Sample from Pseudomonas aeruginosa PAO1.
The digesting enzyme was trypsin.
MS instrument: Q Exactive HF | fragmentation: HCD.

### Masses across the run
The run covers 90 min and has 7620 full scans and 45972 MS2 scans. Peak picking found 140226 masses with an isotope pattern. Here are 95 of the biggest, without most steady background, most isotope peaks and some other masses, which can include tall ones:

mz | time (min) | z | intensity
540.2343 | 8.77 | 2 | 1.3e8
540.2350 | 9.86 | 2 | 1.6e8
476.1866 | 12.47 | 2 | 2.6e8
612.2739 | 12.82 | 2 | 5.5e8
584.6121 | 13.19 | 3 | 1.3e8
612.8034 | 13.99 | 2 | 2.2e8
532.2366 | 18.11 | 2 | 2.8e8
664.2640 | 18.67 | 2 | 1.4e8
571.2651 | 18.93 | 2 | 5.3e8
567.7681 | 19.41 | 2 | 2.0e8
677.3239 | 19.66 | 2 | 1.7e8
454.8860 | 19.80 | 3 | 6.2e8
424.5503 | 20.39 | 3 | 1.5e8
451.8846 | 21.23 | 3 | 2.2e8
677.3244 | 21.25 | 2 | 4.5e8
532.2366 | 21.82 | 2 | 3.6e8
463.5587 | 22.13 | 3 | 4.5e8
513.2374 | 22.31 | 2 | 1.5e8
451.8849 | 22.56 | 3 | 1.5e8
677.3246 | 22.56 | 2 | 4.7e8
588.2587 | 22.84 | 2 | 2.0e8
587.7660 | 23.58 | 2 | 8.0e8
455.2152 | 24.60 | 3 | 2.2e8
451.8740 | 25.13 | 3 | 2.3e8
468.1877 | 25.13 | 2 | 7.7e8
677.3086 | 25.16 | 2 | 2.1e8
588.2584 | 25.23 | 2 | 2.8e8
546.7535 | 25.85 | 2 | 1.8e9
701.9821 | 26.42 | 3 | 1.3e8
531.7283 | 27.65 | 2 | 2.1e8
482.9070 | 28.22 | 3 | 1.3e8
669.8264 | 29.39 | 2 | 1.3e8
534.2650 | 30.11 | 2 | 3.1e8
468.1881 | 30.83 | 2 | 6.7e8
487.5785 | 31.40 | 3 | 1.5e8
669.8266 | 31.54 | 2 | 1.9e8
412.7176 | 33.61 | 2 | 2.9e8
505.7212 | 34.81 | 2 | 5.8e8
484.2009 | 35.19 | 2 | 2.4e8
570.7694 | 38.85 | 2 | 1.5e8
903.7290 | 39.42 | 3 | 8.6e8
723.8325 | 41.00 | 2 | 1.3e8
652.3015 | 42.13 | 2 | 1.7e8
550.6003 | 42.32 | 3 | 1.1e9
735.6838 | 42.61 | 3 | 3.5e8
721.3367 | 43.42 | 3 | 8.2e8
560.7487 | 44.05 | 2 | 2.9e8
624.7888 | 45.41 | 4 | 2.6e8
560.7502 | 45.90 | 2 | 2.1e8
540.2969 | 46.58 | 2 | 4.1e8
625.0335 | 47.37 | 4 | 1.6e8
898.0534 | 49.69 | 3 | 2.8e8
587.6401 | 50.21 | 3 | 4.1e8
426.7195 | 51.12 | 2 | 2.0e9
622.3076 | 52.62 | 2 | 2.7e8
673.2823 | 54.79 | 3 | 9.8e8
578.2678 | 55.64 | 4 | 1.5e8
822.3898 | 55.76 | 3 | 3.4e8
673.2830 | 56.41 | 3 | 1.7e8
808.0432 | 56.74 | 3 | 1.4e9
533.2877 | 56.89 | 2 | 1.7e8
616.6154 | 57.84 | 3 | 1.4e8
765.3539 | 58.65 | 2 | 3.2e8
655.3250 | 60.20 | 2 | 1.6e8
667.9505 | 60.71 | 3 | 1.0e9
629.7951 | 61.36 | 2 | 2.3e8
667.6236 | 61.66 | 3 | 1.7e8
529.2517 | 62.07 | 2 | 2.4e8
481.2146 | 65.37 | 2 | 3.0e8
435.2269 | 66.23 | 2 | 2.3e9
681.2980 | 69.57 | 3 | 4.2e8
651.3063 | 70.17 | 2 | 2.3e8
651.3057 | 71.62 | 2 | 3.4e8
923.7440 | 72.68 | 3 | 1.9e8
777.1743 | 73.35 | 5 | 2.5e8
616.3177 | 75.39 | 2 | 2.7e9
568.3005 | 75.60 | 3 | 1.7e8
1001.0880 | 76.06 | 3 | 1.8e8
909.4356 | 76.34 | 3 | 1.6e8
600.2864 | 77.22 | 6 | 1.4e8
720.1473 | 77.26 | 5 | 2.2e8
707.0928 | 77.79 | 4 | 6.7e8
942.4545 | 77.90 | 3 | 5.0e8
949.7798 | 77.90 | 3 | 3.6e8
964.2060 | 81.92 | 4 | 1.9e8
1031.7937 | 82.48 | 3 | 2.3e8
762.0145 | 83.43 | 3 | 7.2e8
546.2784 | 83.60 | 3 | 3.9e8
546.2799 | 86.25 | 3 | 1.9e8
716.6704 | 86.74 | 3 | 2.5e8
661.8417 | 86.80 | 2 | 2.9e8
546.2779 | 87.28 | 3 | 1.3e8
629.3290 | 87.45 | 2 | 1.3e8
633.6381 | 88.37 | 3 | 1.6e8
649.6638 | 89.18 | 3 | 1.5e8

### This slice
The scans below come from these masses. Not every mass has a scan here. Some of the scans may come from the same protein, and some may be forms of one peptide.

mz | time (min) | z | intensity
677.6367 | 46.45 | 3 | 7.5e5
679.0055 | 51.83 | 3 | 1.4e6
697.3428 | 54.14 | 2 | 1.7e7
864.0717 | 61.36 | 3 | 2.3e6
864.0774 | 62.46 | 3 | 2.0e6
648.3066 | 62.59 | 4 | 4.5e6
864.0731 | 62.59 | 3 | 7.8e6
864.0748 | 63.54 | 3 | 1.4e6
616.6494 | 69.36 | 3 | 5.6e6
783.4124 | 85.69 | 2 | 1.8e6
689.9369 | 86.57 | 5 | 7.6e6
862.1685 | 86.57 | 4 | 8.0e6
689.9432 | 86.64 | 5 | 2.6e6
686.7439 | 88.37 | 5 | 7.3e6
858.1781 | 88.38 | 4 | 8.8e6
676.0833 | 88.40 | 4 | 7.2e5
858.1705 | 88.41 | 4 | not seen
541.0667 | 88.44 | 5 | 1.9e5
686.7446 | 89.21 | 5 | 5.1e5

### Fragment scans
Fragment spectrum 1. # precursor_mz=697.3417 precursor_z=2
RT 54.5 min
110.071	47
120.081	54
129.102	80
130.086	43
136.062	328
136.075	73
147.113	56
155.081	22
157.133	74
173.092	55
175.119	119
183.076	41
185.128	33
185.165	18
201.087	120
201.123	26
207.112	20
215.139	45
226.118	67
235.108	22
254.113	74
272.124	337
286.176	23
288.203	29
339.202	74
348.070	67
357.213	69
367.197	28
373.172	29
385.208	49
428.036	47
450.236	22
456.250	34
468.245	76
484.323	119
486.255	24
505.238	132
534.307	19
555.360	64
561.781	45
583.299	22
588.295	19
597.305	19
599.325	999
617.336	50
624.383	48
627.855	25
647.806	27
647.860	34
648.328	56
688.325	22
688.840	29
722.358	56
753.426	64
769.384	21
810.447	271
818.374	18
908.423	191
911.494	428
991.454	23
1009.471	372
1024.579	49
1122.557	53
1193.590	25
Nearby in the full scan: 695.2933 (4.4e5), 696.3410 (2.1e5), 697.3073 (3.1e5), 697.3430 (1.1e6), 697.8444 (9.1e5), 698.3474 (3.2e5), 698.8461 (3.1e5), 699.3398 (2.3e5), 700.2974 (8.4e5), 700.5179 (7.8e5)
Putative peptide: EAAITGES(ph)APVIR
Confidence: very strong
From: Potassium-transporting ATPase ATP-binding subunit (kdpB, P57698)
What each peak is:
110.071	47 ?
120.081	54 ?
129.102	80 ?
130.086	43 ?
136.062	328 ?
136.075	73 ?
147.113	56 ?
155.081	22 ?
157.133	74 internal-AI-28
173.092	55 a2
175.119	119 y1
183.076	41 b2-18
185.128	33 internal-AI
185.165	18 ?
201.087	120 b2
201.123	26 ?
207.112	20 ?
215.139	45 internal-IT
226.118	67 ?
235.108	22 ?
254.113	74 b3-18
272.124	337 b3
286.176	23 internal-AIT
288.203	29 y2
339.202	74 ?
348.070	67 ?
357.213	69 a4
367.197	28 b4-18
373.172	29 ?
385.208	49 b4
428.036	47 ?
450.236	22 ?
456.250	34 y9-98^2+
468.245	76 b5-18
484.323	119 y4
486.255	24 b5
505.238	132 y9^2+
534.307	19 ?
555.360	64 y5
561.781	45 y10^2+
583.299	22 ?
588.295	19 y11-18^2+
597.305	19 y11^2+
599.325	999 ?
617.336	50 ?
624.383	48 y6-98
627.855	25 ?
647.806	27 ?
647.860	34 ?
648.328	56 ?
688.325	22 ?
688.840	29 ?
722.358	56 y6
753.426	64 y7-98
769.384	21 ?
810.447	271 y8-98
818.374	18 ?
908.423	191 y8
911.494	428 y9-98
991.454	23 y9-18
1009.471	372 y9
1024.579	49 y10-98
1122.557	53 y10
1193.590	25 y11

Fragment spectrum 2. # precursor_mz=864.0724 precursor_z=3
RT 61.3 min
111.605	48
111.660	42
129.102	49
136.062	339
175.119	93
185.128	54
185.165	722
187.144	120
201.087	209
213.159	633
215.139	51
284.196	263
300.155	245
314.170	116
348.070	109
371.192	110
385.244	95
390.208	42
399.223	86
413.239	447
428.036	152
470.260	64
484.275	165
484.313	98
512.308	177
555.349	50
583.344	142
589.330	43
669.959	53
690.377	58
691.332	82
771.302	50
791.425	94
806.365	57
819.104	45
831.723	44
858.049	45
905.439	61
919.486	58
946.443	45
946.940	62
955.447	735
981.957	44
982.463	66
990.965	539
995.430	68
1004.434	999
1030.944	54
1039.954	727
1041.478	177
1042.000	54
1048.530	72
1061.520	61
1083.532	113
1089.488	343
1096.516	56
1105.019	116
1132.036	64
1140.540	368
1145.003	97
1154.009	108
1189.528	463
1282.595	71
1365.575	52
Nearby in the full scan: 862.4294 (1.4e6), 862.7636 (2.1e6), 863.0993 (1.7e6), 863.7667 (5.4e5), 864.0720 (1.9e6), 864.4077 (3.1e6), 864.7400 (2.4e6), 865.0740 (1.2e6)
Putative peptide: VLAEVAPTSEEVS(ph)HGVVDAETQSR
Confidence: strong
From: Probable chemotaxis protein (PA3349, Q9HYP7)
What each peak is:
111.605	48 ?
111.660	42 ?
129.102	49 ?
136.062	339 ?
175.119	93 y1
185.128	54 internal-LA
185.165	722 a2
187.144	120 ?
201.087	209 internal-AE
213.159	633 b2
215.139	51 ?
284.196	263 b3
300.155	245 internal-AEV
314.170	116 internal-LAE
348.070	109 ?
371.192	110 internal-AEVA
385.244	95 a4
390.208	42 y3
399.223	86 ?
413.239	447 b4
428.036	152 ?
470.260	64 ?
484.275	165 ?
484.313	98 a5
512.308	177 b5
555.349	50 a6
583.344	142 b6
589.330	43 ?
669.959	53 ?
690.377	58 ?
691.332	82 y6
771.302	50 ?
791.425	94 ?
806.365	57 y7
819.104	45 ?
831.723	44 ?
858.049	45 ?
905.439	61 y8
919.486	58 ?
946.443	45 ?
946.940	62 ?
955.447	735 y18-98^2+
981.957	44 ?
982.463	66 ?
990.965	539 y19-98^2+
995.430	68 y18-18^2+
1004.434	999 y18^2+
1030.944	54 y19-18^2+
1039.954	727 y19^2+
1041.478	177 b20-18^2+
1042.000	54 ?
1048.530	72 ?
1061.520	61 y10
1083.532	113 ?
1089.488	343 y20^2+
1096.516	56 ?
1105.019	116 y21-98^2+
1132.036	64 ?
1140.540	368 y22-98^2+
1145.003	97 y21-18^2+
1154.009	108 y21^2+
1189.528	463 y22^2+
1282.595	71 ?
1365.575	52 y12

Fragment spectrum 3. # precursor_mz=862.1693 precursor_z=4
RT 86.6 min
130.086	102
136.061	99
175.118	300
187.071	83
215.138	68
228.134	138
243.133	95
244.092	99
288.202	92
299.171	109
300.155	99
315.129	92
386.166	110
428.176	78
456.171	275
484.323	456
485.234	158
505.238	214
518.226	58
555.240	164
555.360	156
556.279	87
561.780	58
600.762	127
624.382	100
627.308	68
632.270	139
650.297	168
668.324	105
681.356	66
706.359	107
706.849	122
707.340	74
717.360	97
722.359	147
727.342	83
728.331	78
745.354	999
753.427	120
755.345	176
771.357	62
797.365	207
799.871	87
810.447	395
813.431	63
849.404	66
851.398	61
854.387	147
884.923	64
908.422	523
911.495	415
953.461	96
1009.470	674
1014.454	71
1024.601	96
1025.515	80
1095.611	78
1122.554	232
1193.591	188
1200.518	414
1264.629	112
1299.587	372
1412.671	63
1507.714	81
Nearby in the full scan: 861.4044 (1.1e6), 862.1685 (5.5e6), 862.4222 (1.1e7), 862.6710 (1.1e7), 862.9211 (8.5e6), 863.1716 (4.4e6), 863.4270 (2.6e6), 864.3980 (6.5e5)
Relative to scan 1, the neutral mass is about 2051.98 Da heavier. Recurring here: scan 1's y5, y6, y8, y9, y9^2+, y10, y10^2+ and y11.
Putative peptide: VQAGEM(ox)IPGDGEVIEGVAAVNEAAITGES(ph)APVIR
Confidence: very strong
From: Potassium-transporting ATPase ATP-binding subunit (kdpB, P57698)
What each peak is:
130.086	102 ?
136.061	99 ?
175.118	300 y1
187.071	83 internal-GE
215.138	68 internal-IT
228.134	138 b2
243.133	95 internal-IE
244.092	99 internal-NE
288.202	92 y2
299.171	109 b3
300.155	99 internal-IEG
315.129	92 internal-NEA
386.166	110 internal-QAGE
428.176	78 ?
456.171	275 internal-PGDGE
484.323	456 y4
485.234	158 b5
505.238	214 y9^2+
518.226	58 ?
555.240	164 internal-PGDGEV
555.360	156 y5
556.279	87 ?
561.780	58 y10^2+
600.762	127 ?
624.382	100 y6-98
627.308	68 ?
632.270	139 b6
650.297	168 ?
668.324	105 ?
681.356	66 b7-64
706.359	107 ?
706.849	122 ?
707.340	74 ?
717.360	97 a7
722.359	147 y6
727.342	83 b7-18
728.331	78 b7-17
745.354	999 b7
753.427	120 y7-98
755.345	176 ?
771.357	62 ?
797.365	207 ?
799.871	87 ?
810.447	395 y8-98
813.431	63 ?
849.404	66 ?
851.398	61 y7
854.387	147 ?
884.923	64 ?
908.422	523 y8
911.495	415 y9-98
953.461	96 ?
1009.470	674 y9
1014.454	71 b10
1024.601	96 ?
1025.515	80 ?
1095.611	78 y11-98
1122.554	232 y10
1193.591	188 y11
1200.518	414 b12
1264.629	112 y12
1299.587	372 b13
1412.671	63 b14
1507.714	81 y14

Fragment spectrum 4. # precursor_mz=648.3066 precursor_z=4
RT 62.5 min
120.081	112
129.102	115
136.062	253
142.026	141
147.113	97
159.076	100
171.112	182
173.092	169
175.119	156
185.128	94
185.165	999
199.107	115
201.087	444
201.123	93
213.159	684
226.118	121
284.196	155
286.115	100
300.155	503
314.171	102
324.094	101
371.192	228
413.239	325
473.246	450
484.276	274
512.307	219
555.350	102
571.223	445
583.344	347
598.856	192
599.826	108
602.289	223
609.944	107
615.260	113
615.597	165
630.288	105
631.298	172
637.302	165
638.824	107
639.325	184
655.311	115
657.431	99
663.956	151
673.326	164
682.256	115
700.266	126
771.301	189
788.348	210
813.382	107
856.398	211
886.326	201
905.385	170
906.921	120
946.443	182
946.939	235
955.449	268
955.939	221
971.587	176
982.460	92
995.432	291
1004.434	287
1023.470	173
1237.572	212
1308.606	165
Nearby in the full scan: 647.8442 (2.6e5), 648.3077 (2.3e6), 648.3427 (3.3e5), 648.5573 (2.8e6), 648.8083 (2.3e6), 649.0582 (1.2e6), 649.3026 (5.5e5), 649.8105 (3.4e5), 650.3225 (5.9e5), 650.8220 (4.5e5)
Same neutral mass as scan 2, at another charge. A modification may sit on another residue here, which would move the fragments between the two sites. Recurring here: scan 2's b2, b3, b4, b5, b6, y1 and y18^2+.
Putative peptide: VLAEVAPTSEEVSHGVVDAETQS(ph)R
Confidence: strong
Competing matches: VLAEVAPTSEEVSHGVVDAET(ph)QSR [very weak]
From: Probable chemotaxis protein (PA3349, Q9HYP7)
What each peak is (first sequence):
120.081	112 ?
129.102	115 ?
136.062	253 ?
142.026	141 ?
147.113	97 ?
159.076	100 ?
171.112	182 internal-VA
173.092	169 internal-AE-28
175.119	156 y1
185.128	94 internal-LA
185.165	999 a2
199.107	115 internal-PT
201.087	444 internal-AE
201.123	93 ?
213.159	684 b2
226.118	121 ?
284.196	155 b3
286.115	100 y4^2+
300.155	503 internal-AEV
314.171	102 internal-LAE
324.094	101 ?
371.192	228 internal-AEVA
413.239	325 b4
473.246	450 y4-98
484.276	274 ?
512.307	219 b5
555.350	102 a6
571.223	445 y4
583.344	347 b6
598.856	192 ?
599.826	108 ?
602.289	223 y5-98
609.944	107 ?
615.260	113 ?
615.597	165 ?
630.288	105 ?
631.298	172 ?
637.302	165 ?
638.824	107 ?
639.325	184 ?
655.311	115 ?
657.431	99 ?
663.956	151 ?
673.326	164 y6-98
682.256	115 y5-18
700.266	126 y5
771.301	189 y6
788.348	210 y7-98
813.382	107 ?
856.398	211 y16-98^2+
886.326	201 y7
905.385	170 y16^2+
906.921	120 y17-98^2+
946.443	182 ?
946.939	235 ?
955.449	268 y18-98^2+
955.939	221 ?
971.587	176 ?
982.460	92 ?
995.432	291 y18-18^2+
1004.434	287 y18^2+
1023.470	173 ?
1237.572	212 ?
1308.606	165 ?

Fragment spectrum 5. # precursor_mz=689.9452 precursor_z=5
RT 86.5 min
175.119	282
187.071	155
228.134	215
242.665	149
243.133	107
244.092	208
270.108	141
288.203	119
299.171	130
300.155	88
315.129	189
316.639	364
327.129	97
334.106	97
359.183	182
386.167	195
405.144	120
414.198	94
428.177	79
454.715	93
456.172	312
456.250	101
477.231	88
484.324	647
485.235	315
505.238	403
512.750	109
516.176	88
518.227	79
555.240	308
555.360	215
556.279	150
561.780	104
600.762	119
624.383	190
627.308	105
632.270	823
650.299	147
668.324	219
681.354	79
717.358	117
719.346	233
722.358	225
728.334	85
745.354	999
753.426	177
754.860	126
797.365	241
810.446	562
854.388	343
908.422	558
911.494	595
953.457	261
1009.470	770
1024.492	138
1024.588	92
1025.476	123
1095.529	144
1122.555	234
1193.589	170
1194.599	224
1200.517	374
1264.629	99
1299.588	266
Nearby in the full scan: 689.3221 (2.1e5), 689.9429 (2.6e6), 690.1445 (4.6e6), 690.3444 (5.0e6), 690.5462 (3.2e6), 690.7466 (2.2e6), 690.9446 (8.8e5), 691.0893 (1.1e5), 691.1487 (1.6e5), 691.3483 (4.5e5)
The same neutral mass as scan 3, in a different charge state and at about the same time. Recurring here: that scan's y6, y8, y9, y9^2+, y10, y10^2+, y11 and y12.
Putative peptide: VQAGEM(ox)IPGDGEVIEGVAAVNEAAITGES(ph)APVIR
Confidence: strong
From: Potassium-transporting ATPase ATP-binding subunit (kdpB, P57698)
What each peak is:
175.119	282 y1
187.071	155 internal-GE
228.134	215 b2
242.665	149 y4^2+
243.133	107 internal-IE
244.092	208 internal-NE
270.108	141 internal-PGD
288.203	119 y2
299.171	130 b3
300.155	88 internal-IEG
315.129	189 internal-NEA
316.639	364 ?
327.129	97 internal-PGDG
334.106	97 internal-GEM(ox)
359.183	182 ?
386.167	195 internal-QAGE
405.144	120 internal-AGEM(ox)
414.198	94 internal-AVNE
428.177	79 ?
454.715	93 y8^2+
456.172	312 internal-PGDGE
456.250	101 y9-98^2+
477.231	88 ?
484.324	647 y4
485.235	315 b5
505.238	403 y9^2+
512.750	109 ?
516.176	88 ?
518.227	79 ?
555.240	308 internal-PGDGEV
555.360	215 y5
556.279	150 ?
561.780	104 y10^2+
600.762	119 ?
624.383	190 y6-98
627.308	105 ?
632.270	823 b6
650.299	147 ?
668.324	219 ?
681.354	79 b7-64
717.358	117 a7
719.346	233 ?
722.358	225 y6
728.334	85 b7-17
745.354	999 b7
753.426	177 y7-98
754.860	126 ?
797.365	241 ?
810.446	562 y8-98
854.388	343 ?
908.422	558 y8
911.494	595 y9-98
953.457	261 ?
1009.470	770 y9
1024.492	138 ?
1024.588	92 ?
1025.476	123 ?
1095.529	144 ?
1122.555	234 y10
1193.589	170 y11
1194.599	224 y11 M+1
1200.517	374 b12
1264.629	99 y12
1299.588	266 b13

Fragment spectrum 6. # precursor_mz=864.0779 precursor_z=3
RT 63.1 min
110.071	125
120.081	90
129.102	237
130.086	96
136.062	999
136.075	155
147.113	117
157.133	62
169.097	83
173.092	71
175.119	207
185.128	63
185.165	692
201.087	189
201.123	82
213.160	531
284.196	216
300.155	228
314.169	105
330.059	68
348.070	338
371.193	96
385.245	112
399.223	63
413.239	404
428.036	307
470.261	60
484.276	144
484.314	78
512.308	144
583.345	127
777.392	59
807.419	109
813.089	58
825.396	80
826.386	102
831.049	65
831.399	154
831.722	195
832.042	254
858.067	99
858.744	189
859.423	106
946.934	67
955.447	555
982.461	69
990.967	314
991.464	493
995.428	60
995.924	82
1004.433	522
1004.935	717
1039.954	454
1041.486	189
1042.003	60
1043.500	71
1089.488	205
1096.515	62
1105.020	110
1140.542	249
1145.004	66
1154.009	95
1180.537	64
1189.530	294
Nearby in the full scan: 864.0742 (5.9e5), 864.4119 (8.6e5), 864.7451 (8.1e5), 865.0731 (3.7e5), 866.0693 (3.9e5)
The same neutral mass as scan 4, at another charge. A modification may sit on another residue here, which would move the fragments between the two sites. Recurring here: scan 4's b2, b3, b4, b5, b6, y1 and y18^2+.
Putative peptide: VLAEVAPTSEEVSHGVVDAET(ph)QSR
Confidence: weak
Competing matches: VLAEVAPTSEEVSHGVVDAETQS(ph)R [very weak]; VLAEVAPTSEEVS(ph)HGVVDAETQSR [very weak]
From: Probable chemotaxis protein (PA3349, Q9HYP7)
What each peak is (first sequence):
110.071	125 immonium H
120.081	90 ?
129.102	237 ?
130.086	96 ?
136.062	999 ?
136.075	155 ?
147.113	117 ?
157.133	62 internal-LA-28
169.097	83 internal-AP
173.092	71 internal-AE-28
175.119	207 y1
185.128	63 internal-LA
185.165	692 a2
201.087	189 internal-AE
201.123	82 ?
213.160	531 b2
284.196	216 b3
300.155	228 internal-AEV
314.169	105 internal-LAE
330.059	68 ?
348.070	338 ?
371.193	96 internal-AEVA
385.245	112 a4
399.223	63 ?
413.239	404 b4
428.036	307 ?
470.261	60 ?
484.276	144 ?
484.314	78 a5
512.308	144 b5
583.345	127 b6
777.392	59 ?
807.419	109 ?
813.089	58 ?
825.396	80 ?
826.386	102 ?
831.049	65 y23^3+
831.399	154 ?
831.722	195 ?
832.042	254 ?
858.067	99 p-18^3+
858.744	189 ?
859.423	106 ?
946.934	67 ?
955.447	555 y18-98^2+
982.461	69 ?
990.967	314 y19-98^2+
991.464	493 y19-98^2+ M+1
995.428	60 y18-18^2+
995.924	82 y18-17^2+
1004.433	522 y18^2+
1004.935	717 y18^2+ M+1
1039.954	454 y19^2+
1041.486	189 ?
1042.003	60 ?
1043.500	71 ?
1089.488	205 y20^2+
1096.515	62 ?
1105.020	110 y21-98^2+
1140.542	249 y22-98^2+
1145.004	66 y21-18^2+
1154.009	95 y21^2+
1180.537	64 ?
1189.530	294 y22^2+

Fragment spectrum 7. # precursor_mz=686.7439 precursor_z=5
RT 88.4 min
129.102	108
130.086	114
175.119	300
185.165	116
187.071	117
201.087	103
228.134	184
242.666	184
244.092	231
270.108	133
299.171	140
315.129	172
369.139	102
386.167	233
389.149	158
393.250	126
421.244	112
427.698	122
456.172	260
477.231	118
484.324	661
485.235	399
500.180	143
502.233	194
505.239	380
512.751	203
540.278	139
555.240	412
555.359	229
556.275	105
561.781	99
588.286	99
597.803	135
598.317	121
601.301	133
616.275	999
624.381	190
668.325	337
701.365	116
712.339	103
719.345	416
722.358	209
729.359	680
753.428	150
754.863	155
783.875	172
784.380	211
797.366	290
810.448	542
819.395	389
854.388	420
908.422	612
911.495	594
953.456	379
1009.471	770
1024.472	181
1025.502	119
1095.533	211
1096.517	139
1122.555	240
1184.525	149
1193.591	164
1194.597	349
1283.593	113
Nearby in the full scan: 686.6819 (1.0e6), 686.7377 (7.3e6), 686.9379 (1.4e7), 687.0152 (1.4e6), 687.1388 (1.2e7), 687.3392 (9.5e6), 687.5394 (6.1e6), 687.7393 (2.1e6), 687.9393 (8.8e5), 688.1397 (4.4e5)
Against scan 3, this peptide measures about 15.96 Da lighter. The peaks in common include that scan's y5, y6, y8, y9, y9^2+, y10, y10^2+ and y11.
Putative peptide: VQAGEMIPGDGEVIEGVAAVNEAAITGES(ph)APVIR
Confidence: strong
From: Potassium-transporting ATPase ATP-binding subunit (kdpB, P57698)
What each peak is:
129.102	108 ?
130.086	114 ?
175.119	300 y1
185.165	116 ?
187.071	117 internal-GE
201.087	103 internal-EA
228.134	184 b2
242.666	184 y4^2+
244.092	231 internal-NE
270.108	133 internal-PGD
299.171	140 b3
315.129	172 internal-NEA
369.139	102 ?
386.167	233 internal-QAGE
389.149	158 internal-AGEM
393.250	126 ?
421.244	112 ?
427.698	122 ?
456.172	260 internal-PGDGE
477.231	118 ?
484.324	661 y4
485.235	399 b5
500.180	143 ?
502.233	194 ?
505.239	380 y9^2+
512.751	203 ?
540.278	139 ?
555.240	412 internal-PGDGEV
555.359	229 y5
556.275	105 ?
561.781	99 y10^2+
588.286	99 ?
597.803	135 ?
598.317	121 ?
601.301	133 ?
616.275	999 b6
624.381	190 y6-98
668.325	337 ?
701.365	116 a7
712.339	103 b7-17
719.345	416 ?
722.358	209 y6
729.359	680 b7
753.428	150 y7-98
754.863	155 ?
783.875	172 ?
784.380	211 ?
797.366	290 ?
810.448	542 y8-98
819.395	389 ?
854.388	420 ?
908.422	612 y8
911.495	594 y9-98
953.456	379 ?
1009.471	770 y9
1024.472	181 ?
1025.502	119 ?
1095.533	211 ?
1096.517	139 ?
1122.555	240 y10
1184.525	149 b12
1193.591	164 y11
1194.597	349 ?
1283.593	113 b13

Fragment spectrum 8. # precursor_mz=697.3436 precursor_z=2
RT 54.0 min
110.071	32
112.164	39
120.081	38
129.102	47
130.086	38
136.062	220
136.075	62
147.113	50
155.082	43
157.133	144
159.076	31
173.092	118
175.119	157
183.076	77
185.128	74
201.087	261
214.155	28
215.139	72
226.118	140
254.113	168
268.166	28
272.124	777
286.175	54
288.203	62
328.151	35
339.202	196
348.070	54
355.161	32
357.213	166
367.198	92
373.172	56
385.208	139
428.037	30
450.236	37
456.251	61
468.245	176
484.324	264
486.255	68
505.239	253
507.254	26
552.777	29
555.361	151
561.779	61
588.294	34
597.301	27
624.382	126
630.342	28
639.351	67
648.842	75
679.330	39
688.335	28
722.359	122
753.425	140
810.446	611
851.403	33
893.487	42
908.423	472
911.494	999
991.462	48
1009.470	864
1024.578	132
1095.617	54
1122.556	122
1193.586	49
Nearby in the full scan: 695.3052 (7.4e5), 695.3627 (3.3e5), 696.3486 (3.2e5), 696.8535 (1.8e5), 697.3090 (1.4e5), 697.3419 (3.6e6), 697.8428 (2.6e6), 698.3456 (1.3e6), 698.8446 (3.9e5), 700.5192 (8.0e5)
The same precursor as scan 1. Recurring here: that scan's y6, y8, y9, y9^2+, y10, y10^2+, y11 and y11^2+.
Putative peptide: EAAITGES(ph)APVIR
Confidence: very strong
From: Potassium-transporting ATPase ATP-binding subunit (kdpB, P57698)
What each peak is:
110.071	32 ?
112.164	39 ?
120.081	38 ?
129.102	47 ?
130.086	38 ?
136.062	220 ?
136.075	62 ?
147.113	50 ?
155.082	43 ?
157.133	144 internal-AI-28
159.076	31 internal-TG
173.092	118 a2
175.119	157 y1
183.076	77 b2-18
185.128	74 internal-AI
201.087	261 b2
214.155	28 ?
215.139	72 internal-IT
226.118	140 ?
254.113	168 b3-18
268.166	28 internal-APV
272.124	777 b3
286.175	54 internal-AIT
288.203	62 y2
328.151	35 ?
339.202	196 ?
348.070	54 ?
355.161	32 ?
357.213	166 a4
367.198	92 b4-18
373.172	56 ?
385.208	139 b4
428.037	30 ?
450.236	37 ?
456.251	61 y9-98^2+
468.245	176 b5-18
484.324	264 y4
486.255	68 b5
505.239	253 y9^2+
507.254	26 ?
552.777	29 y10-18^2+
555.361	151 y5
561.779	61 y10^2+
588.294	34 y11-18^2+
597.301	27 y11^2+
624.382	126 y6-98
630.342	28 ?
639.351	67 ?
648.842	75 ?
679.330	39 ?
688.335	28 p-18^2+
722.359	122 y6
753.425	140 y7-98
810.446	611 y8-98
851.403	33 y7
893.487	42 ?
908.423	472 y8
911.494	999 y9-98
991.462	48 y9-18
1009.470	864 y9
1024.578	132 y10-98
1095.617	54 y11-98
1122.556	122 y10
1193.586	49 y11

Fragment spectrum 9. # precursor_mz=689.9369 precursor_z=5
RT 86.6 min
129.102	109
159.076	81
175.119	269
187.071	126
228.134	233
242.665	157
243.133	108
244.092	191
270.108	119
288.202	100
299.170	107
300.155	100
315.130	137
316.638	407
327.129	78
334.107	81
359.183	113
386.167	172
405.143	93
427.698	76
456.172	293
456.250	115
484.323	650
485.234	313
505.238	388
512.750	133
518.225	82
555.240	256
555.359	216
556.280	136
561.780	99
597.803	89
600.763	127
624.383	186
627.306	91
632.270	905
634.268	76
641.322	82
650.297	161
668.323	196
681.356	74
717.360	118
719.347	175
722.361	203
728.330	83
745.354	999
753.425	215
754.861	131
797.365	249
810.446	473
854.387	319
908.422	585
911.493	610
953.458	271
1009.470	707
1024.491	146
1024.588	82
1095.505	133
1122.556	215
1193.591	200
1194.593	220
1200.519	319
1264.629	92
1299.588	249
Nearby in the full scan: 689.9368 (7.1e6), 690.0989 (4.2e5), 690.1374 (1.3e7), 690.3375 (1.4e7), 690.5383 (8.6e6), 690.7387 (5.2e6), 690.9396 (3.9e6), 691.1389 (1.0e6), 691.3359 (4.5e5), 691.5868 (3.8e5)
Same neutral mass as scan 3, at another charge and at about the same time. The peaks in common include that scan's y6, y8, y9, y9^2+, y10, y10^2+, y11 and y12.
Putative peptide: VQAGEM(ox)IPGDGEVIEGVAAVNEAAITGES(ph)APVIR
Confidence: very strong
From: Potassium-transporting ATPase ATP-binding subunit (kdpB, P57698)
What each peak is:
129.102	109 ?
159.076	81 internal-TG
175.119	269 y1
187.071	126 internal-GE
228.134	233 b2
242.665	157 y4^2+
243.133	108 internal-IE
244.092	191 internal-NE
270.108	119 internal-PGD
288.202	100 y2
299.170	107 b3
300.155	100 internal-IEG
315.130	137 internal-NEA
316.638	407 ?
327.129	78 internal-PGDG
334.107	81 internal-GEM(ox)
359.183	113 ?
386.167	172 internal-QAGE
405.143	93 internal-AGEM(ox)
427.698	76 ?
456.172	293 internal-PGDGE
456.250	115 y9-98^2+
484.323	650 y4
485.234	313 b5
505.238	388 y9^2+
512.750	133 ?
518.225	82 ?
555.240	256 internal-PGDGEV
555.359	216 y5
556.280	136 ?
561.780	99 y10^2+
597.803	89 ?
600.763	127 ?
624.383	186 y6-98
627.306	91 ?
632.270	905 b6
634.268	76 ?
641.322	82 ?
650.297	161 ?
668.323	196 ?
681.356	74 b7-64
717.360	118 a7
719.347	175 ?
722.361	203 y6
728.330	83 b7-17
745.354	999 b7
753.425	215 y7-98
754.861	131 ?
797.365	249 ?
810.446	473 y8-98
854.387	319 ?
908.422	585 y8
911.493	610 y9-98
953.458	271 ?
1009.470	707 y9
1024.491	146 ?
1024.588	82 ?
1095.505	133 ?
1122.556	215 y10
1193.591	200 y11
1194.593	220 y11 M+1
1200.519	319 b12
1264.629	92 y12
1299.588	249 b13

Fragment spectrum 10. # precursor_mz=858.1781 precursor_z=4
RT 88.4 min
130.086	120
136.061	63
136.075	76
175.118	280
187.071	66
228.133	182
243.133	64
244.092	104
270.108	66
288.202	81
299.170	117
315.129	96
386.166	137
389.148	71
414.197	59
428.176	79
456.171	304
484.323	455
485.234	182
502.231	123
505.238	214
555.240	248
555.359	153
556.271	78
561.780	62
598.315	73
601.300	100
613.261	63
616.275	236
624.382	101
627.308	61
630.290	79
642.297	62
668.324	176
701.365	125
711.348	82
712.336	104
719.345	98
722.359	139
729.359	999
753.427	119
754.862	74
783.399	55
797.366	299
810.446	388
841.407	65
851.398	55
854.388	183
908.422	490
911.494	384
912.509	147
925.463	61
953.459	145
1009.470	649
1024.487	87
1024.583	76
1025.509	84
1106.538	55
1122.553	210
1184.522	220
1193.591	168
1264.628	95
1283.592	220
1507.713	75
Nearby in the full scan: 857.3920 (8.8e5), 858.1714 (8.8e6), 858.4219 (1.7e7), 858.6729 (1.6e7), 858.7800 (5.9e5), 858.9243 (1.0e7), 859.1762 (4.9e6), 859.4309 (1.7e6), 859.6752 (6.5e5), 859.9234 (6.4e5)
The same neutral mass as scan 7, in a different charge state and at about the same time. Recurring here: that scan's y5, y6, y8, y9, y9^2+, y10, y10^2+ and y11.
Putative peptide: VQAGEMIPGDGEVIEGVAAVNEAAITGES(ph)APVIR
Confidence: strong
From: Potassium-transporting ATPase ATP-binding subunit (kdpB, P57698)
What each peak is:
130.086	120 ?
136.061	63 ?
136.075	76 ?
175.118	280 y1
187.071	66 internal-GE
228.133	182 b2
243.133	64 internal-IE
244.092	104 internal-NE
270.108	66 internal-PGD
288.202	81 y2
299.170	117 b3
315.129	96 internal-NEA
386.166	137 internal-QAGE
389.148	71 internal-AGEM
414.197	59 internal-AVNE
428.176	79 ?
456.171	304 internal-PGDGE
484.323	455 y4
485.234	182 b5
502.231	123 ?
505.238	214 y9^2+
555.240	248 internal-PGDGEV
555.359	153 y5
556.271	78 ?
561.780	62 y10^2+
598.315	73 ?
601.300	100 ?
613.261	63 ?
616.275	236 b6
624.382	101 y6-98
627.308	61 ?
630.290	79 ?
642.297	62 ?
668.324	176 ?
701.365	125 a7
711.348	82 b7-18
712.336	104 b7-17
719.345	98 ?
722.359	139 y6
729.359	999 b7
753.427	119 y7-98
754.862	74 ?
783.399	55 ?
797.366	299 ?
810.446	388 y8-98
841.407	65 ?
851.398	55 y7
854.388	183 ?
908.422	490 y8
911.494	384 y9-98
912.509	147 ?
925.463	61 ?
953.459	145 ?
1009.470	649 y9
1024.487	87 ?
1024.583	76 y10-98
1025.509	84 ?
1106.538	55 ?
1122.553	210 y10
1184.522	220 b12
1193.591	168 y11
1264.628	95 y12
1283.592	220 b13
1507.713	75 y14

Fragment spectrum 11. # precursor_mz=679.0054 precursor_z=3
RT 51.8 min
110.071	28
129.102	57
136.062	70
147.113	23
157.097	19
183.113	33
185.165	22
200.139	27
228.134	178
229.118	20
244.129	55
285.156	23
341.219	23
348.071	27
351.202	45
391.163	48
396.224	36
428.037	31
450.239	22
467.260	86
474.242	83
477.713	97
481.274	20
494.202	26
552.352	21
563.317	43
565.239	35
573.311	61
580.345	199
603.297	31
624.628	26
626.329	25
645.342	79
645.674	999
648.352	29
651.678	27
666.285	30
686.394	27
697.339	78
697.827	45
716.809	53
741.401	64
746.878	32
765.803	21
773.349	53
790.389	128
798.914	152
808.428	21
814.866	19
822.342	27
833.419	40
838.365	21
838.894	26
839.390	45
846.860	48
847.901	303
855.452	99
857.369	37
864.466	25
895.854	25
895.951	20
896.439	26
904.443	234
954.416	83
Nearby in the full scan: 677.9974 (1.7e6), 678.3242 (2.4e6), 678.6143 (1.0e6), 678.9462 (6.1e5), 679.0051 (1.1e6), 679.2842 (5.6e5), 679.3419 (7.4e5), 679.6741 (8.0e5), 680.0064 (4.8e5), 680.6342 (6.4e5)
Putative peptide: AGVLDSVNQRT(ph)QLVGQNR
Confidence: strong
From: Probable chemotaxis protein (PA3349, Q9HYP7)
What each peak is:
110.071	28 ?
129.102	57 ?
136.062	70 ?
147.113	23 ?
157.097	19 ?
183.113	33 ?
185.165	22 ?
200.139	27 a3
228.134	178 b3
229.118	20 ?
244.129	55 ?
285.156	23 internal-VGQ
341.219	23 b4
348.071	27 ?
351.202	45 ?
391.163	48 ?
396.224	36 ?
428.037	31 ?
450.239	22 ?
467.260	86 ?
474.242	83 y4
477.713	97 ?
481.274	20 ?
494.202	26 ?
552.352	21 ?
563.317	43 ?
565.239	35 ?
573.311	61 y5
580.345	199 ?
603.297	31 y15^3+
624.628	26 ?
626.329	25 b12-98^2+
645.342	79 ?
645.674	999 ?
648.352	29 y11-98^2+
651.678	27 ?
666.285	30 ?
686.394	27 y6
697.339	78 y11^2+
697.827	45 ?
716.809	53 ?
741.401	64 y13-98^2+
746.878	32 y12^2+
765.803	21 ?
773.349	53 ?
790.389	128 y13^2+
798.914	152 y14-98^2+
808.428	21 ?
814.866	19 ?
822.342	27 ?
833.419	40 ?
838.365	21 ?
838.894	26 y14-18^2+
839.390	45 y14-17^2+
846.860	48 ?
847.901	303 y14^2+
855.452	99 y15-98^2+
857.369	37 ?
864.466	25 ?
895.854	25 ?
895.951	20 ?
896.439	26 ?
904.443	234 y15^2+
954.416	83 ?

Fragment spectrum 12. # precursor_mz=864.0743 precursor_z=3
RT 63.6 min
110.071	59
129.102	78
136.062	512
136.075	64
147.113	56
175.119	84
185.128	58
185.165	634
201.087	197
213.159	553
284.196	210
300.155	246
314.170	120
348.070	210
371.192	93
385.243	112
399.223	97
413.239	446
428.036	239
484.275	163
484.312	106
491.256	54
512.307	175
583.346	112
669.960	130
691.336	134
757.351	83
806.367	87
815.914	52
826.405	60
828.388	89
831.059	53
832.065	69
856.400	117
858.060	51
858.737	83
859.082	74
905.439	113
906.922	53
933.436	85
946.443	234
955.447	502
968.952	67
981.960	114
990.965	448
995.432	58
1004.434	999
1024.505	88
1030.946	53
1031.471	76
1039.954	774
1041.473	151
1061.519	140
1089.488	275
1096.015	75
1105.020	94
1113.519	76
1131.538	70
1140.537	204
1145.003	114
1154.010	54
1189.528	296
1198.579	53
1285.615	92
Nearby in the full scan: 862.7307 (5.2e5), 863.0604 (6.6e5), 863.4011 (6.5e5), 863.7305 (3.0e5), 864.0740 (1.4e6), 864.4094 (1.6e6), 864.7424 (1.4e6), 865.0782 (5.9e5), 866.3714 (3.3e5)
Same neutral mass as scan 4, at another charge. A modification may sit on another residue here, which would move the fragments between the two sites. Shared peaks include that scan's b2, b3, b4, b5, b6, y1 and y18^2+.
Putative peptide: VLAEVAPTS(ph)EEVSHGVVDAETQSR
Confidence: moderate
Competing matches: VLAEVAPT(ph)SEEVSHGVVDAETQSR [very weak]; VLAEVAPTSEEVS(ph)HGVVDAETQSR [very weak]
From: Probable chemotaxis protein (PA3349, Q9HYP7)
What each peak is (first sequence):
110.071	59 immonium H
129.102	78 ?
136.062	512 ?
136.075	64 ?
147.113	56 ?
175.119	84 y1
185.128	58 internal-LA
185.165	634 a2
201.087	197 internal-AE
213.159	553 b2
284.196	210 b3
300.155	246 internal-AEV
314.170	120 internal-LAE
348.070	210 ?
371.192	93 internal-AEVA
385.243	112 a4
399.223	97 ?
413.239	446 b4
428.036	239 ?
484.275	163 ?
484.312	106 a5
491.256	54 y4
512.307	175 b5
583.346	112 b6
669.960	130 ?
691.336	134 y6
757.351	83 ?
806.367	87 y7
815.914	52 ?
826.405	60 ?
828.388	89 ?
831.059	53 ?
832.065	69 ?
856.400	117 y16-98^2+
858.060	51 p-18^3+
858.737	83 ?
859.082	74 ?
905.439	113 y8
906.922	53 y17-98^2+
933.436	85 ?
946.443	234 ?
955.447	502 y18-98^2+
968.952	67 ?
981.960	114 ?
990.965	448 y19-98^2+
995.432	58 y18-18^2+
1004.434	999 y18^2+
1024.505	88 ?
1030.946	53 y19-18^2+
1031.471	76 ?
1039.954	774 y19^2+
1041.473	151 b20-18^2+
1061.519	140 y10
1089.488	275 y20^2+
1096.015	75 ?
1105.020	94 y21-98^2+
1113.519	76 ?
1131.538	70 ?
1140.537	204 y22-98^2+
1145.003	114 y21-18^2+
1154.010	54 y21^2+
1189.528	296 y22^2+
1198.579	53 y11
1285.615	92 y12

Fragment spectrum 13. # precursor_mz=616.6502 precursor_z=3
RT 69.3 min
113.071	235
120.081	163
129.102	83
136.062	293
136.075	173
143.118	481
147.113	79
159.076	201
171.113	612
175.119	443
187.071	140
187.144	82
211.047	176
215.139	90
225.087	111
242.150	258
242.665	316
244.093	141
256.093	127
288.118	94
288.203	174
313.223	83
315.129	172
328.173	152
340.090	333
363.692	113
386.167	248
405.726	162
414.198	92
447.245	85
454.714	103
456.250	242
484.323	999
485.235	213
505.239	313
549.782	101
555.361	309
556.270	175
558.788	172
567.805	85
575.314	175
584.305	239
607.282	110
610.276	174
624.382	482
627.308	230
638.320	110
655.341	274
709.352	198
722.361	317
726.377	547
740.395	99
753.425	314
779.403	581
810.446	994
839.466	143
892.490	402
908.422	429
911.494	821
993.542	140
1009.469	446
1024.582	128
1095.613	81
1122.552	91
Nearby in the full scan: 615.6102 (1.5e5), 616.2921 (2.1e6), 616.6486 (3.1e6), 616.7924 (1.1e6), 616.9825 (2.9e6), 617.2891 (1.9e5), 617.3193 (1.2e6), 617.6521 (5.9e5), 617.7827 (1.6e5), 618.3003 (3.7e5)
Relative to scan 8, the neutral mass is about 454.26 Da heavier. Shared peaks include that scan's y2, y4, y5, y6, y8, y9, y9^2+ and y10. Moved by the same mass: that scan's b2 to 655.341 (b7 here), b3 to 726.377 (b8 here), b4 to 839.466 (b9 here).
Putative peptide: VAAVNEAAITGES(ph)APVIR
Confidence: very strong
From: Potassium-transporting ATPase ATP-binding subunit (kdpB, P57698)
What each peak is:
113.071	235 ?
120.081	163 ?
129.102	83 ?
136.062	293 ?
136.075	173 ?
143.118	481 a2
147.113	79 ?
159.076	201 internal-TG
171.113	612 b2
175.119	443 y1
187.071	140 internal-GE
187.144	82 internal-IT-28
211.047	176 ?
215.139	90 internal-IT
225.087	111 ?
242.150	258 b3
242.665	316 y4^2+
244.093	141 internal-NE
256.093	127 ?
288.118	94 internal-TGE
288.203	174 y2
313.223	83 ?
315.129	172 internal-NEA
328.173	152 ?
340.090	333 ?
363.692	113 ?
386.167	248 internal-NEAA
405.726	162 y8-98^2+
414.198	92 internal-AVNE
447.245	85 ?
454.714	103 y8^2+
456.250	242 y9-98^2+
484.323	999 y4
485.235	213 ?
505.239	313 y9^2+
549.782	101 ?
555.361	309 y5
556.270	175 ?
558.788	172 ?
567.805	85 ?
575.314	175 ?
584.305	239 b6
607.282	110 ?
610.276	174 ?
624.382	482 y6-98
627.308	230 ?
638.320	110 b7-17
655.341	274 b7
709.352	198 b8-17
722.361	317 y6
726.377	547 b8
740.395	99 ?
753.425	314 y7-98
779.403	581 ?
810.446	994 y8-98
839.466	143 b9
892.490	402 ?
908.422	429 y8
911.494	821 y9-98
993.542	140 ?
1009.469	446 y9
1024.582	128 y10-98
1095.613	81 y11-98
1122.552	91 y10

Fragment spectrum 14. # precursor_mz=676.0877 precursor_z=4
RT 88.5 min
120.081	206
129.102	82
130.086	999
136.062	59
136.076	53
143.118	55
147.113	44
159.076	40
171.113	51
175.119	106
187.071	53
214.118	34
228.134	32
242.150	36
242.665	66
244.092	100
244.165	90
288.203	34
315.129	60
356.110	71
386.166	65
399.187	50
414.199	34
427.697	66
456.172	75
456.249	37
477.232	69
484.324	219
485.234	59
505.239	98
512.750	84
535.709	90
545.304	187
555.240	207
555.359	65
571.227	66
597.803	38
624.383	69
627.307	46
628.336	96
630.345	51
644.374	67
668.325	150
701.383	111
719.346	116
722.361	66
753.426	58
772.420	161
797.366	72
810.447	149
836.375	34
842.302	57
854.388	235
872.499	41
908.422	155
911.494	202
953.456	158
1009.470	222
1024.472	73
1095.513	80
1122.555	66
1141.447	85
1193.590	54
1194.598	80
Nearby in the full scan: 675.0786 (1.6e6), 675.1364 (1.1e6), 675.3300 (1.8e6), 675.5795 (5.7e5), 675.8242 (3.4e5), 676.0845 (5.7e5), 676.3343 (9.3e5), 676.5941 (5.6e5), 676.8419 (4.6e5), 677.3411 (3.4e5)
Against scan 7, the neutral mass is about 728.36 Da lighter. The peaks in common include that scan's y4^2+, y5, y6, y8, y9, y9^2+, y10 and y11. Moved by the same mass: that scan's b12 to 456.172 (b5 here), b13 to 555.240 (b6 here).
Putative peptide: PGDGEVIEGVAAVNEAAITGES(ph)APVIR
Confidence: very strong
From: Potassium-transporting ATPase ATP-binding subunit (kdpB, P57698)
What each peak is:
120.081	206 ?
129.102	82 ?
130.086	999 ?
136.062	59 ?
136.076	53 ?
143.118	55 internal-VA-28
147.113	44 ?
159.076	40 internal-TG
171.113	51 internal-VA
175.119	106 y1
187.071	53 internal-GE
214.118	34 internal-VN
228.134	32 internal-GVA
242.150	36 internal-VAA
242.665	66 y4^2+
244.092	100 internal-NE
244.165	90 ?
288.203	34 y2
315.129	60 internal-NEA
356.110	71 ?
386.166	65 internal-NEAA
399.187	50 ?
414.199	34 internal-AVNE
427.697	66 ?
456.172	75 b5
456.249	37 y9-98^2+
477.232	69 ?
484.324	219 y4
485.234	59 ?
505.239	98 y9^2+
512.750	84 ?
535.709	90 ?
545.304	187 ?
555.240	207 b6
555.359	65 y5
571.227	66 ?
597.803	38 ?
624.383	69 y6-98
627.307	46 ?
628.336	96 ?
630.345	51 ?
644.374	67 ?
668.325	150 b7
701.383	111 ?
719.346	116 ?
722.361	66 y6
753.426	58 y7-98
772.420	161 ?
797.366	72 b8
810.447	149 y8-98
836.375	34 b9-18
842.302	57 ?
854.388	235 b9
872.499	41 ?
908.422	155 y8
911.494	202 y9-98
953.456	158 b10
1009.470	222 y9
1024.472	73 ?
1095.513	80 ?
1122.555	66 y10
1141.447	85 ?
1193.590	54 y11
1194.598	80 b13

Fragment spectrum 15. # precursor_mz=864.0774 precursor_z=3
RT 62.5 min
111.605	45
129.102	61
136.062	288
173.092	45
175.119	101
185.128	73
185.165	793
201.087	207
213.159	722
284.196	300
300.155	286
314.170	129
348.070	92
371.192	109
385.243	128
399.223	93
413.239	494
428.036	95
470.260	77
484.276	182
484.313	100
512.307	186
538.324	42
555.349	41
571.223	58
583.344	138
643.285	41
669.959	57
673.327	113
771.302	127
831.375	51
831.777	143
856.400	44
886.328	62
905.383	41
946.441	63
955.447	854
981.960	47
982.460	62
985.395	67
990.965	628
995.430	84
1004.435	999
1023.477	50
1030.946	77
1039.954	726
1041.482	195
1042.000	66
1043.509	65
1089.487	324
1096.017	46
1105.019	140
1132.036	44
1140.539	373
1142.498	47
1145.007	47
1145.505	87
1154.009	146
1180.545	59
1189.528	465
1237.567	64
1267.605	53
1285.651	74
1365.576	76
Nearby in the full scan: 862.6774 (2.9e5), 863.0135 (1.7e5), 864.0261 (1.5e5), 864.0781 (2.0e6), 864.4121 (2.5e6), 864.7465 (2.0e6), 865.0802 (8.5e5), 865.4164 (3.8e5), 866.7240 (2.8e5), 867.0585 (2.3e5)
Same neutral mass as scan 4, at another charge and at about the same time. A modification may sit on another residue here, which would move the fragments between the two sites. Shared peaks include scan 4's b5, b6, y1, y4, y6, y7, y16^2+ and y18^2+.
Putative peptide: VLAEVAPTSEEVSHGVVDAET(ph)QSR
Confidence: weak
Competing matches: VLAEVAPTSEEVSHGVVDAETQS(ph)R [very weak]
From: Probable chemotaxis protein (PA3349, Q9HYP7)
What each peak is (first sequence):
111.605	45 ?
129.102	61 ?
136.062	288 ?
173.092	45 internal-AE-28
175.119	101 y1
185.128	73 internal-LA
185.165	793 a2
201.087	207 internal-AE
213.159	722 b2
284.196	300 b3
300.155	286 internal-AEV
314.170	129 internal-LAE
348.070	92 ?
371.192	109 internal-AEVA
385.243	128 a4
399.223	93 ?
413.239	494 b4
428.036	95 ?
470.260	77 ?
484.276	182 ?
484.313	100 a5
512.307	186 b5
538.324	42 ?
555.349	41 a6
571.223	58 y4
583.344	138 b6
643.285	41 ?
669.959	57 ?
673.327	113 y6-98
771.302	127 y6
831.375	51 ?
831.777	143 ?
856.400	44 y16-98^2+
886.328	62 y7
905.383	41 y16^2+
946.441	63 ?
955.447	854 y18-98^2+
981.960	47 ?
982.460	62 ?
985.395	67 y8
990.965	628 y19-98^2+
995.430	84 y18-18^2+
1004.435	999 y18^2+
1023.477	50 ?
1030.946	77 y19-18^2+
1039.954	726 y19^2+
1041.482	195 ?
1042.000	66 ?
1043.509	65 y10-98
1089.487	324 y20^2+
1096.017	46 ?
1105.019	140 y21-98^2+
1132.036	44 ?
1140.539	373 y22-98^2+
1142.498	47 ?
1145.007	47 y21-18^2+
1145.505	87 y21-17^2+
1154.009	146 y21^2+
1180.545	59 ?
1189.528	465 y22^2+
1237.567	64 y23-17^2+
1267.605	53 y12-98
1285.651	74 ?
1365.576	76 y12

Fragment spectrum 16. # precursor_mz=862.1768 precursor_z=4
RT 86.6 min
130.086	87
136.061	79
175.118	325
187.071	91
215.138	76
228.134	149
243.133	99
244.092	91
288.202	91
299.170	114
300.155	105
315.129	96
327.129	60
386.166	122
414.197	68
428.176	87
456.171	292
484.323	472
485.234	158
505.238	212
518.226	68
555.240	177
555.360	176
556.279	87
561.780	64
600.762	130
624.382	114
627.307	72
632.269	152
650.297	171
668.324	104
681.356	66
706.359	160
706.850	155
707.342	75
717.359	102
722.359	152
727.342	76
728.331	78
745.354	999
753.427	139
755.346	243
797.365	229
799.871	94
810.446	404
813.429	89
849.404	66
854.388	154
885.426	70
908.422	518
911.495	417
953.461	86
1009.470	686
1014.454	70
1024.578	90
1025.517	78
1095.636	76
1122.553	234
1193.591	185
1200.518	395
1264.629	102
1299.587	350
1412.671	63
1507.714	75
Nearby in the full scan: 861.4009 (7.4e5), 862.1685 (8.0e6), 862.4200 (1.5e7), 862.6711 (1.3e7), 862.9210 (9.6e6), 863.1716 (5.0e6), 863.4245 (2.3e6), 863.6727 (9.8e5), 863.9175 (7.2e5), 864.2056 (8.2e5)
The same neutral mass as scan 5, at another charge and at about the same time. Shared peaks include that scan's y6, y8, y9, y9^2+, y10, y10^2+, y11 and y12.
Putative peptide: VQAGEM(ox)IPGDGEVIEGVAAVNEAAITGES(ph)APVIR
Confidence: strong
From: Potassium-transporting ATPase ATP-binding subunit (kdpB, P57698)
What each peak is:
130.086	87 ?
136.061	79 ?
175.118	325 y1
187.071	91 internal-GE
215.138	76 internal-IT
228.134	149 b2
243.133	99 internal-IE
244.092	91 internal-NE
288.202	91 y2
299.170	114 b3
300.155	105 internal-IEG
315.129	96 internal-NEA
327.129	60 internal-PGDG
386.166	122 internal-QAGE
414.197	68 internal-AVNE
428.176	87 ?
456.171	292 internal-PGDGE
484.323	472 y4
485.234	158 b5
505.238	212 y9^2+
518.226	68 ?
555.240	177 internal-PGDGEV
555.360	176 y5
556.279	87 ?
561.780	64 y10^2+
600.762	130 ?
624.382	114 y6-98
627.307	72 ?
632.269	152 b6
650.297	171 ?
668.324	104 ?
681.356	66 b7-64
706.359	160 ?
706.850	155 ?
707.342	75 ?
717.359	102 a7
722.359	152 y6
727.342	76 b7-18
728.331	78 b7-17
745.354	999 b7
753.427	139 y7-98
755.346	243 ?
797.365	229 ?
799.871	94 ?
810.446	404 y8-98
813.429	89 ?
849.404	66 ?
854.388	154 ?
885.426	70 ?
908.422	518 y8
911.495	417 y9-98
953.461	86 ?
1009.470	686 y9
1014.454	70 b10
1024.578	90 y10-98
1025.517	78 ?
1095.636	76 ?
1122.553	234 y10
1193.591	185 y11
1200.518	395 b12
1264.629	102 y12
1299.587	350 b13
1412.671	63 b14
1507.714	75 y14

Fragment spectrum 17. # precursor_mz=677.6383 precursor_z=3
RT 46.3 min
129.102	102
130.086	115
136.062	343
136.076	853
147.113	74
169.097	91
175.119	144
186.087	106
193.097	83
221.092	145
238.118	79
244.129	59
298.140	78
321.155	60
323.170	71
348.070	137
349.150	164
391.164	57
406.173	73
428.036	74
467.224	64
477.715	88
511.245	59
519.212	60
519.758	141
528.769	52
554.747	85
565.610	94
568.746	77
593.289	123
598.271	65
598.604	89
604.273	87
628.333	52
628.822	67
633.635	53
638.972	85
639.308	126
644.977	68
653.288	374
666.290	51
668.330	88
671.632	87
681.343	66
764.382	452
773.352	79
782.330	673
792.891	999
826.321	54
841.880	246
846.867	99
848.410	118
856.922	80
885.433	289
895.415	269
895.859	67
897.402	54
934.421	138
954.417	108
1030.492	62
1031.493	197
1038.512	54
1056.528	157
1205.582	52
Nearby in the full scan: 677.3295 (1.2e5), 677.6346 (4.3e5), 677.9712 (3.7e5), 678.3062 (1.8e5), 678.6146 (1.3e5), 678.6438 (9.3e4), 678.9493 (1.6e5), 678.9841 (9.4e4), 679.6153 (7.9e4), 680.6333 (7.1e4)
Putative peptide: YGQGPS(ph)RPNVIEGEYER
Confidence: very strong
From: Membrane protein FxsA (PA4387, Q9HW17)
What each peak is:
129.102	102 ?
130.086	115 ?
136.062	343 ?
136.076	853 immonium Y
147.113	74 ?
169.097	91 ?
175.119	144 y1
186.087	106 internal-GQ
193.097	83 a2
221.092	145 b2
238.118	79 ?
244.129	59 ?
298.140	78 ?
321.155	60 a3
323.170	71 ?
348.070	137 ?
349.150	164 b3
391.164	57 ?
406.173	73 b4
428.036	74 ?
467.224	64 y3
477.715	88 ?
511.245	59 ?
519.212	60 b9^2+
519.758	141 b10-98^2+
528.769	52 ?
554.747	85 ?
565.610	94 ?
568.746	77 b10^2+
593.289	123 ?
598.271	65 ?
598.604	89 ?
604.273	87 y15^3+
628.333	52 ?
628.822	67 ?
633.635	53 ?
638.972	85 ?
639.308	126 ?
644.977	68 p-98^3+
653.288	374 y5
666.290	51 ?
668.330	88 ?
671.632	87 p-18^3+
681.343	66 y11^2+
764.382	452 y13-98^2+
773.352	79 ?
782.330	673 y6
792.891	999 y14-98^2+
826.321	54 b7
841.880	246 y14^2+
846.867	99 ?
848.410	118 ?
856.922	80 y15-98^2+
885.433	289 y16-98^2+
895.415	269 y7
895.859	67 ?
897.402	54 y15-17^2+
934.421	138 y16^2+
954.417	108 ?
1030.492	62 ?
1031.493	197 ?
1038.512	54 b10-98
1056.528	157 ?
1205.582	52 y10

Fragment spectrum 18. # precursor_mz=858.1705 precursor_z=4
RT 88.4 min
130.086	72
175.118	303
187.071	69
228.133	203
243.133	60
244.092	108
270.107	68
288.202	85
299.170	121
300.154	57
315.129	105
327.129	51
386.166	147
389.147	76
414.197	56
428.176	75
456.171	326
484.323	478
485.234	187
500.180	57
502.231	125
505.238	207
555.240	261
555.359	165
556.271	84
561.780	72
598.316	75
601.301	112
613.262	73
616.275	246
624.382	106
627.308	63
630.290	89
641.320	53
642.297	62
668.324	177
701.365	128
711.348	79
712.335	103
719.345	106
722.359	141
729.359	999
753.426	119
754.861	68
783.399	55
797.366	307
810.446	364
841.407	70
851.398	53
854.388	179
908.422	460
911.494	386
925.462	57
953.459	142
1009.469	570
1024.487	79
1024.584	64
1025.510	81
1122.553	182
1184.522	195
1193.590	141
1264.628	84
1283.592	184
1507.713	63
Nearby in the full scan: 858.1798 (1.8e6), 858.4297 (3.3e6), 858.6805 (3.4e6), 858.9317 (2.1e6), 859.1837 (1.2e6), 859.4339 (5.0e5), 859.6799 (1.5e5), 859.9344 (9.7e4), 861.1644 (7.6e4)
Same neutral mass as scan 7, at another charge and at about the same time. Shared peaks include that scan's y5, y6, y8, y9, y9^2+, y10, y10^2+ and y11.
Putative peptide: VQAGEMIPGDGEVIEGVAAVNEAAITGES(ph)APVIR
Confidence: very strong
From: Potassium-transporting ATPase ATP-binding subunit (kdpB, P57698)
What each peak is:
130.086	72 ?
175.118	303 y1
187.071	69 internal-GE
228.133	203 b2
243.133	60 internal-IE
244.092	108 internal-NE
270.107	68 internal-PGD
288.202	85 y2
299.170	121 b3
300.154	57 internal-IEG
315.129	105 internal-NEA
327.129	51 internal-PGDG
386.166	147 internal-QAGE
389.147	76 internal-AGEM
414.197	56 internal-AVNE
428.176	75 ?
456.171	326 internal-PGDGE
484.323	478 y4
485.234	187 b5
500.180	57 ?
502.231	125 ?
505.238	207 y9^2+
555.240	261 internal-PGDGEV
555.359	165 y5
556.271	84 ?
561.780	72 y10^2+
598.316	75 ?
601.301	112 ?
613.262	73 ?
616.275	246 b6
624.382	106 y6-98
627.308	63 ?
630.290	89 ?
641.320	53 ?
642.297	62 ?
668.324	177 ?
701.365	128 a7
711.348	79 b7-18
712.335	103 b7-17
719.345	106 ?
722.359	141 y6
729.359	999 b7
753.426	119 y7-98
754.861	68 ?
783.399	55 ?
797.366	307 ?
810.446	364 y8-98
841.407	70 ?
851.398	53 y7
854.388	179 ?
908.422	460 y8
911.494	386 y9-98
925.462	57 ?
953.459	142 ?
1009.469	570 y9
1024.487	79 ?
1024.584	64 y10-98
1025.510	81 ?
1122.553	182 y10
1184.522	195 b12
1193.590	141 y11
1264.628	84 y12
1283.592	184 b13
1507.713	63 y14

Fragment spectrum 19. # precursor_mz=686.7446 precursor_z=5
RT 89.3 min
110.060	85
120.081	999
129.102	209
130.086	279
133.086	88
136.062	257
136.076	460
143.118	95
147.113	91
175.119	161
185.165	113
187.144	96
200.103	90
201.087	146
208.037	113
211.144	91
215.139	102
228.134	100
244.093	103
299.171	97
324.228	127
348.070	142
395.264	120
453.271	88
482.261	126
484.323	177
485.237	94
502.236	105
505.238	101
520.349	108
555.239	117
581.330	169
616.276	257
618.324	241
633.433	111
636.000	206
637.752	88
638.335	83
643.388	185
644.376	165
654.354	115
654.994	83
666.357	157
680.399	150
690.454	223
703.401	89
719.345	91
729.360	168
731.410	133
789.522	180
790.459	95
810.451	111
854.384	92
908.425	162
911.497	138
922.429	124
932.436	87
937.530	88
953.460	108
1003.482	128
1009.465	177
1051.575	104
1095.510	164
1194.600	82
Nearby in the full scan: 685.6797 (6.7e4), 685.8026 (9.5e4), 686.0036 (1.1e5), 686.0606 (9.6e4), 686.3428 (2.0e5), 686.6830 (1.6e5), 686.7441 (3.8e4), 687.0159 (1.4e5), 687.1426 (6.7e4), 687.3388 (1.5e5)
The same neutral mass as scan 10, in a different charge state. Shared peaks include that scan's b5, b6, b7, y1, y4, y8, y9 and y9^2+.
Putative peptide: VQAGEMIPGDGEVIEGVAAVNEAAITGES(ph)APVIR
Confidence: strong
From: Potassium-transporting ATPase ATP-binding subunit (kdpB, P57698)
What each peak is:
110.060	85 ?
120.081	999 ?
129.102	209 ?
130.086	279 ?
133.086	88 ?
136.062	257 ?
136.076	460 ?
143.118	95 ?
147.113	91 ?
175.119	161 y1
185.165	113 ?
187.144	96 ?
200.103	90 ?
201.087	146 ?
208.037	113 ?
211.144	91 ?
215.139	102 ?
228.134	100 b2
244.093	103 ?
299.171	97 b3
324.228	127 ?
348.070	142 ?
395.264	120 ?
453.271	88 ?
482.261	126 ?
484.323	177 y4
485.237	94 b5
502.236	105 ?
505.238	101 y9^2+
520.349	108 ?
555.239	117 ?
581.330	169 ?
616.276	257 b6
618.324	241 ?
633.433	111 ?
636.000	206 ?
637.752	88 ?
638.335	83 ?
643.388	185 ?
644.376	165 ?
654.354	115 ?
654.994	83 ?
666.357	157 ?
680.399	150 ?
690.454	223 ?
703.401	89 ?
719.345	91 ?
729.360	168 b7
731.410	133 ?
789.522	180 ?
790.459	95 ?
810.451	111 y8-98
854.384	92 ?
908.425	162 y8
911.497	138 y9-98
922.429	124 ?
932.436	87 ?
937.530	88 ?
953.460	108 ?
1003.482	128 ?
1009.465	177 y9
1051.575	104 ?
1095.510	164 ?
1194.600	82 ?

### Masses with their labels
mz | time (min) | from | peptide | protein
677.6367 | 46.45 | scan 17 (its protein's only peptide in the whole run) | YGQGPS(ph)RPNVIEGEYER | Membrane protein FxsA (Q9HW17) (rests on one peptide)
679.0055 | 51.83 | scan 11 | AGVLDSVNQRT(ph)QLVGQNR | Probable chemotaxis protein (Q9HYP7)
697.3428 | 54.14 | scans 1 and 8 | EAAITGES(ph)APVIR | kdpB
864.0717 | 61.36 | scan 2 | VLAEVAPTSEEVS(ph)HGVVDAETQSR | Probable chemotaxis protein (Q9HYP7)
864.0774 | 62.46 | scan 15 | VLAEVAPTSEEVSHGVVDAET(ph)QSR (site uncertain) | Probable chemotaxis protein (Q9HYP7)
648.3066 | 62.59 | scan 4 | VLAEVAPTSEEVSHGVVDAETQS(ph)R (site uncertain) | Probable chemotaxis protein (Q9HYP7)
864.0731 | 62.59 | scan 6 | VLAEVAPTSEEVSHGVVDAET(ph)QSR (site uncertain) | Probable chemotaxis protein (Q9HYP7)
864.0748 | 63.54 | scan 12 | VLAEVAPTS(ph)EEVSHGVVDAETQSR (site uncertain) | Probable chemotaxis protein (Q9HYP7)
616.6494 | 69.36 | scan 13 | VAAVNEAAITGES(ph)APVIR | kdpB
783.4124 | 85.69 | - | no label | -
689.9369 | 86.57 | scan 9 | VQAGEM(ox)IPGDGEVIEGVAAVNEAAITGES(ph)APVIR | kdpB
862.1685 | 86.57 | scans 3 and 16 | VQAGEM(ox)IPGDGEVIEGVAAVNEAAITGES(ph)APVIR | kdpB
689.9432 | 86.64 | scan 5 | VQAGEM(ox)IPGDGEVIEGVAAVNEAAITGES(ph)APVIR | kdpB
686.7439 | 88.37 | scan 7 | VQAGEMIPGDGEVIEGVAAVNEAAITGES(ph)APVIR | kdpB
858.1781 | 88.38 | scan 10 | VQAGEMIPGDGEVIEGVAAVNEAAITGES(ph)APVIR | kdpB
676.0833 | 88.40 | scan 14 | PGDGEVIEGVAAVNEAAITGES(ph)APVIR | kdpB
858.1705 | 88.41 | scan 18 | VQAGEMIPGDGEVIEGVAAVNEAAITGES(ph)APVIR | kdpB
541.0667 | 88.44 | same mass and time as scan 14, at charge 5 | PGDGEVIEGVAAVNEAAITGES(ph)APVIR | kdpB
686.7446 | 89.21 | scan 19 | VQAGEMIPGDGEVIEGVAAVNEAAITGES(ph)APVIR | kdpB

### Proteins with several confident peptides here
- Scans 1, 3, 5, 7, 8, 9, 10, 13, 14, 16, 18 and 19: 4 peptides of Potassium-transporting ATPase ATP-binding subunit (kdpB, P57698). These scans cover residues 144-177 of its 690 residues.
- Scans 2, 4, 6, 11, 12 and 15: 2 peptides of Probable chemotaxis protein (PA3349, Q9HYP7). These scans cover residues 2-19 and 152-175 of its 310 residues.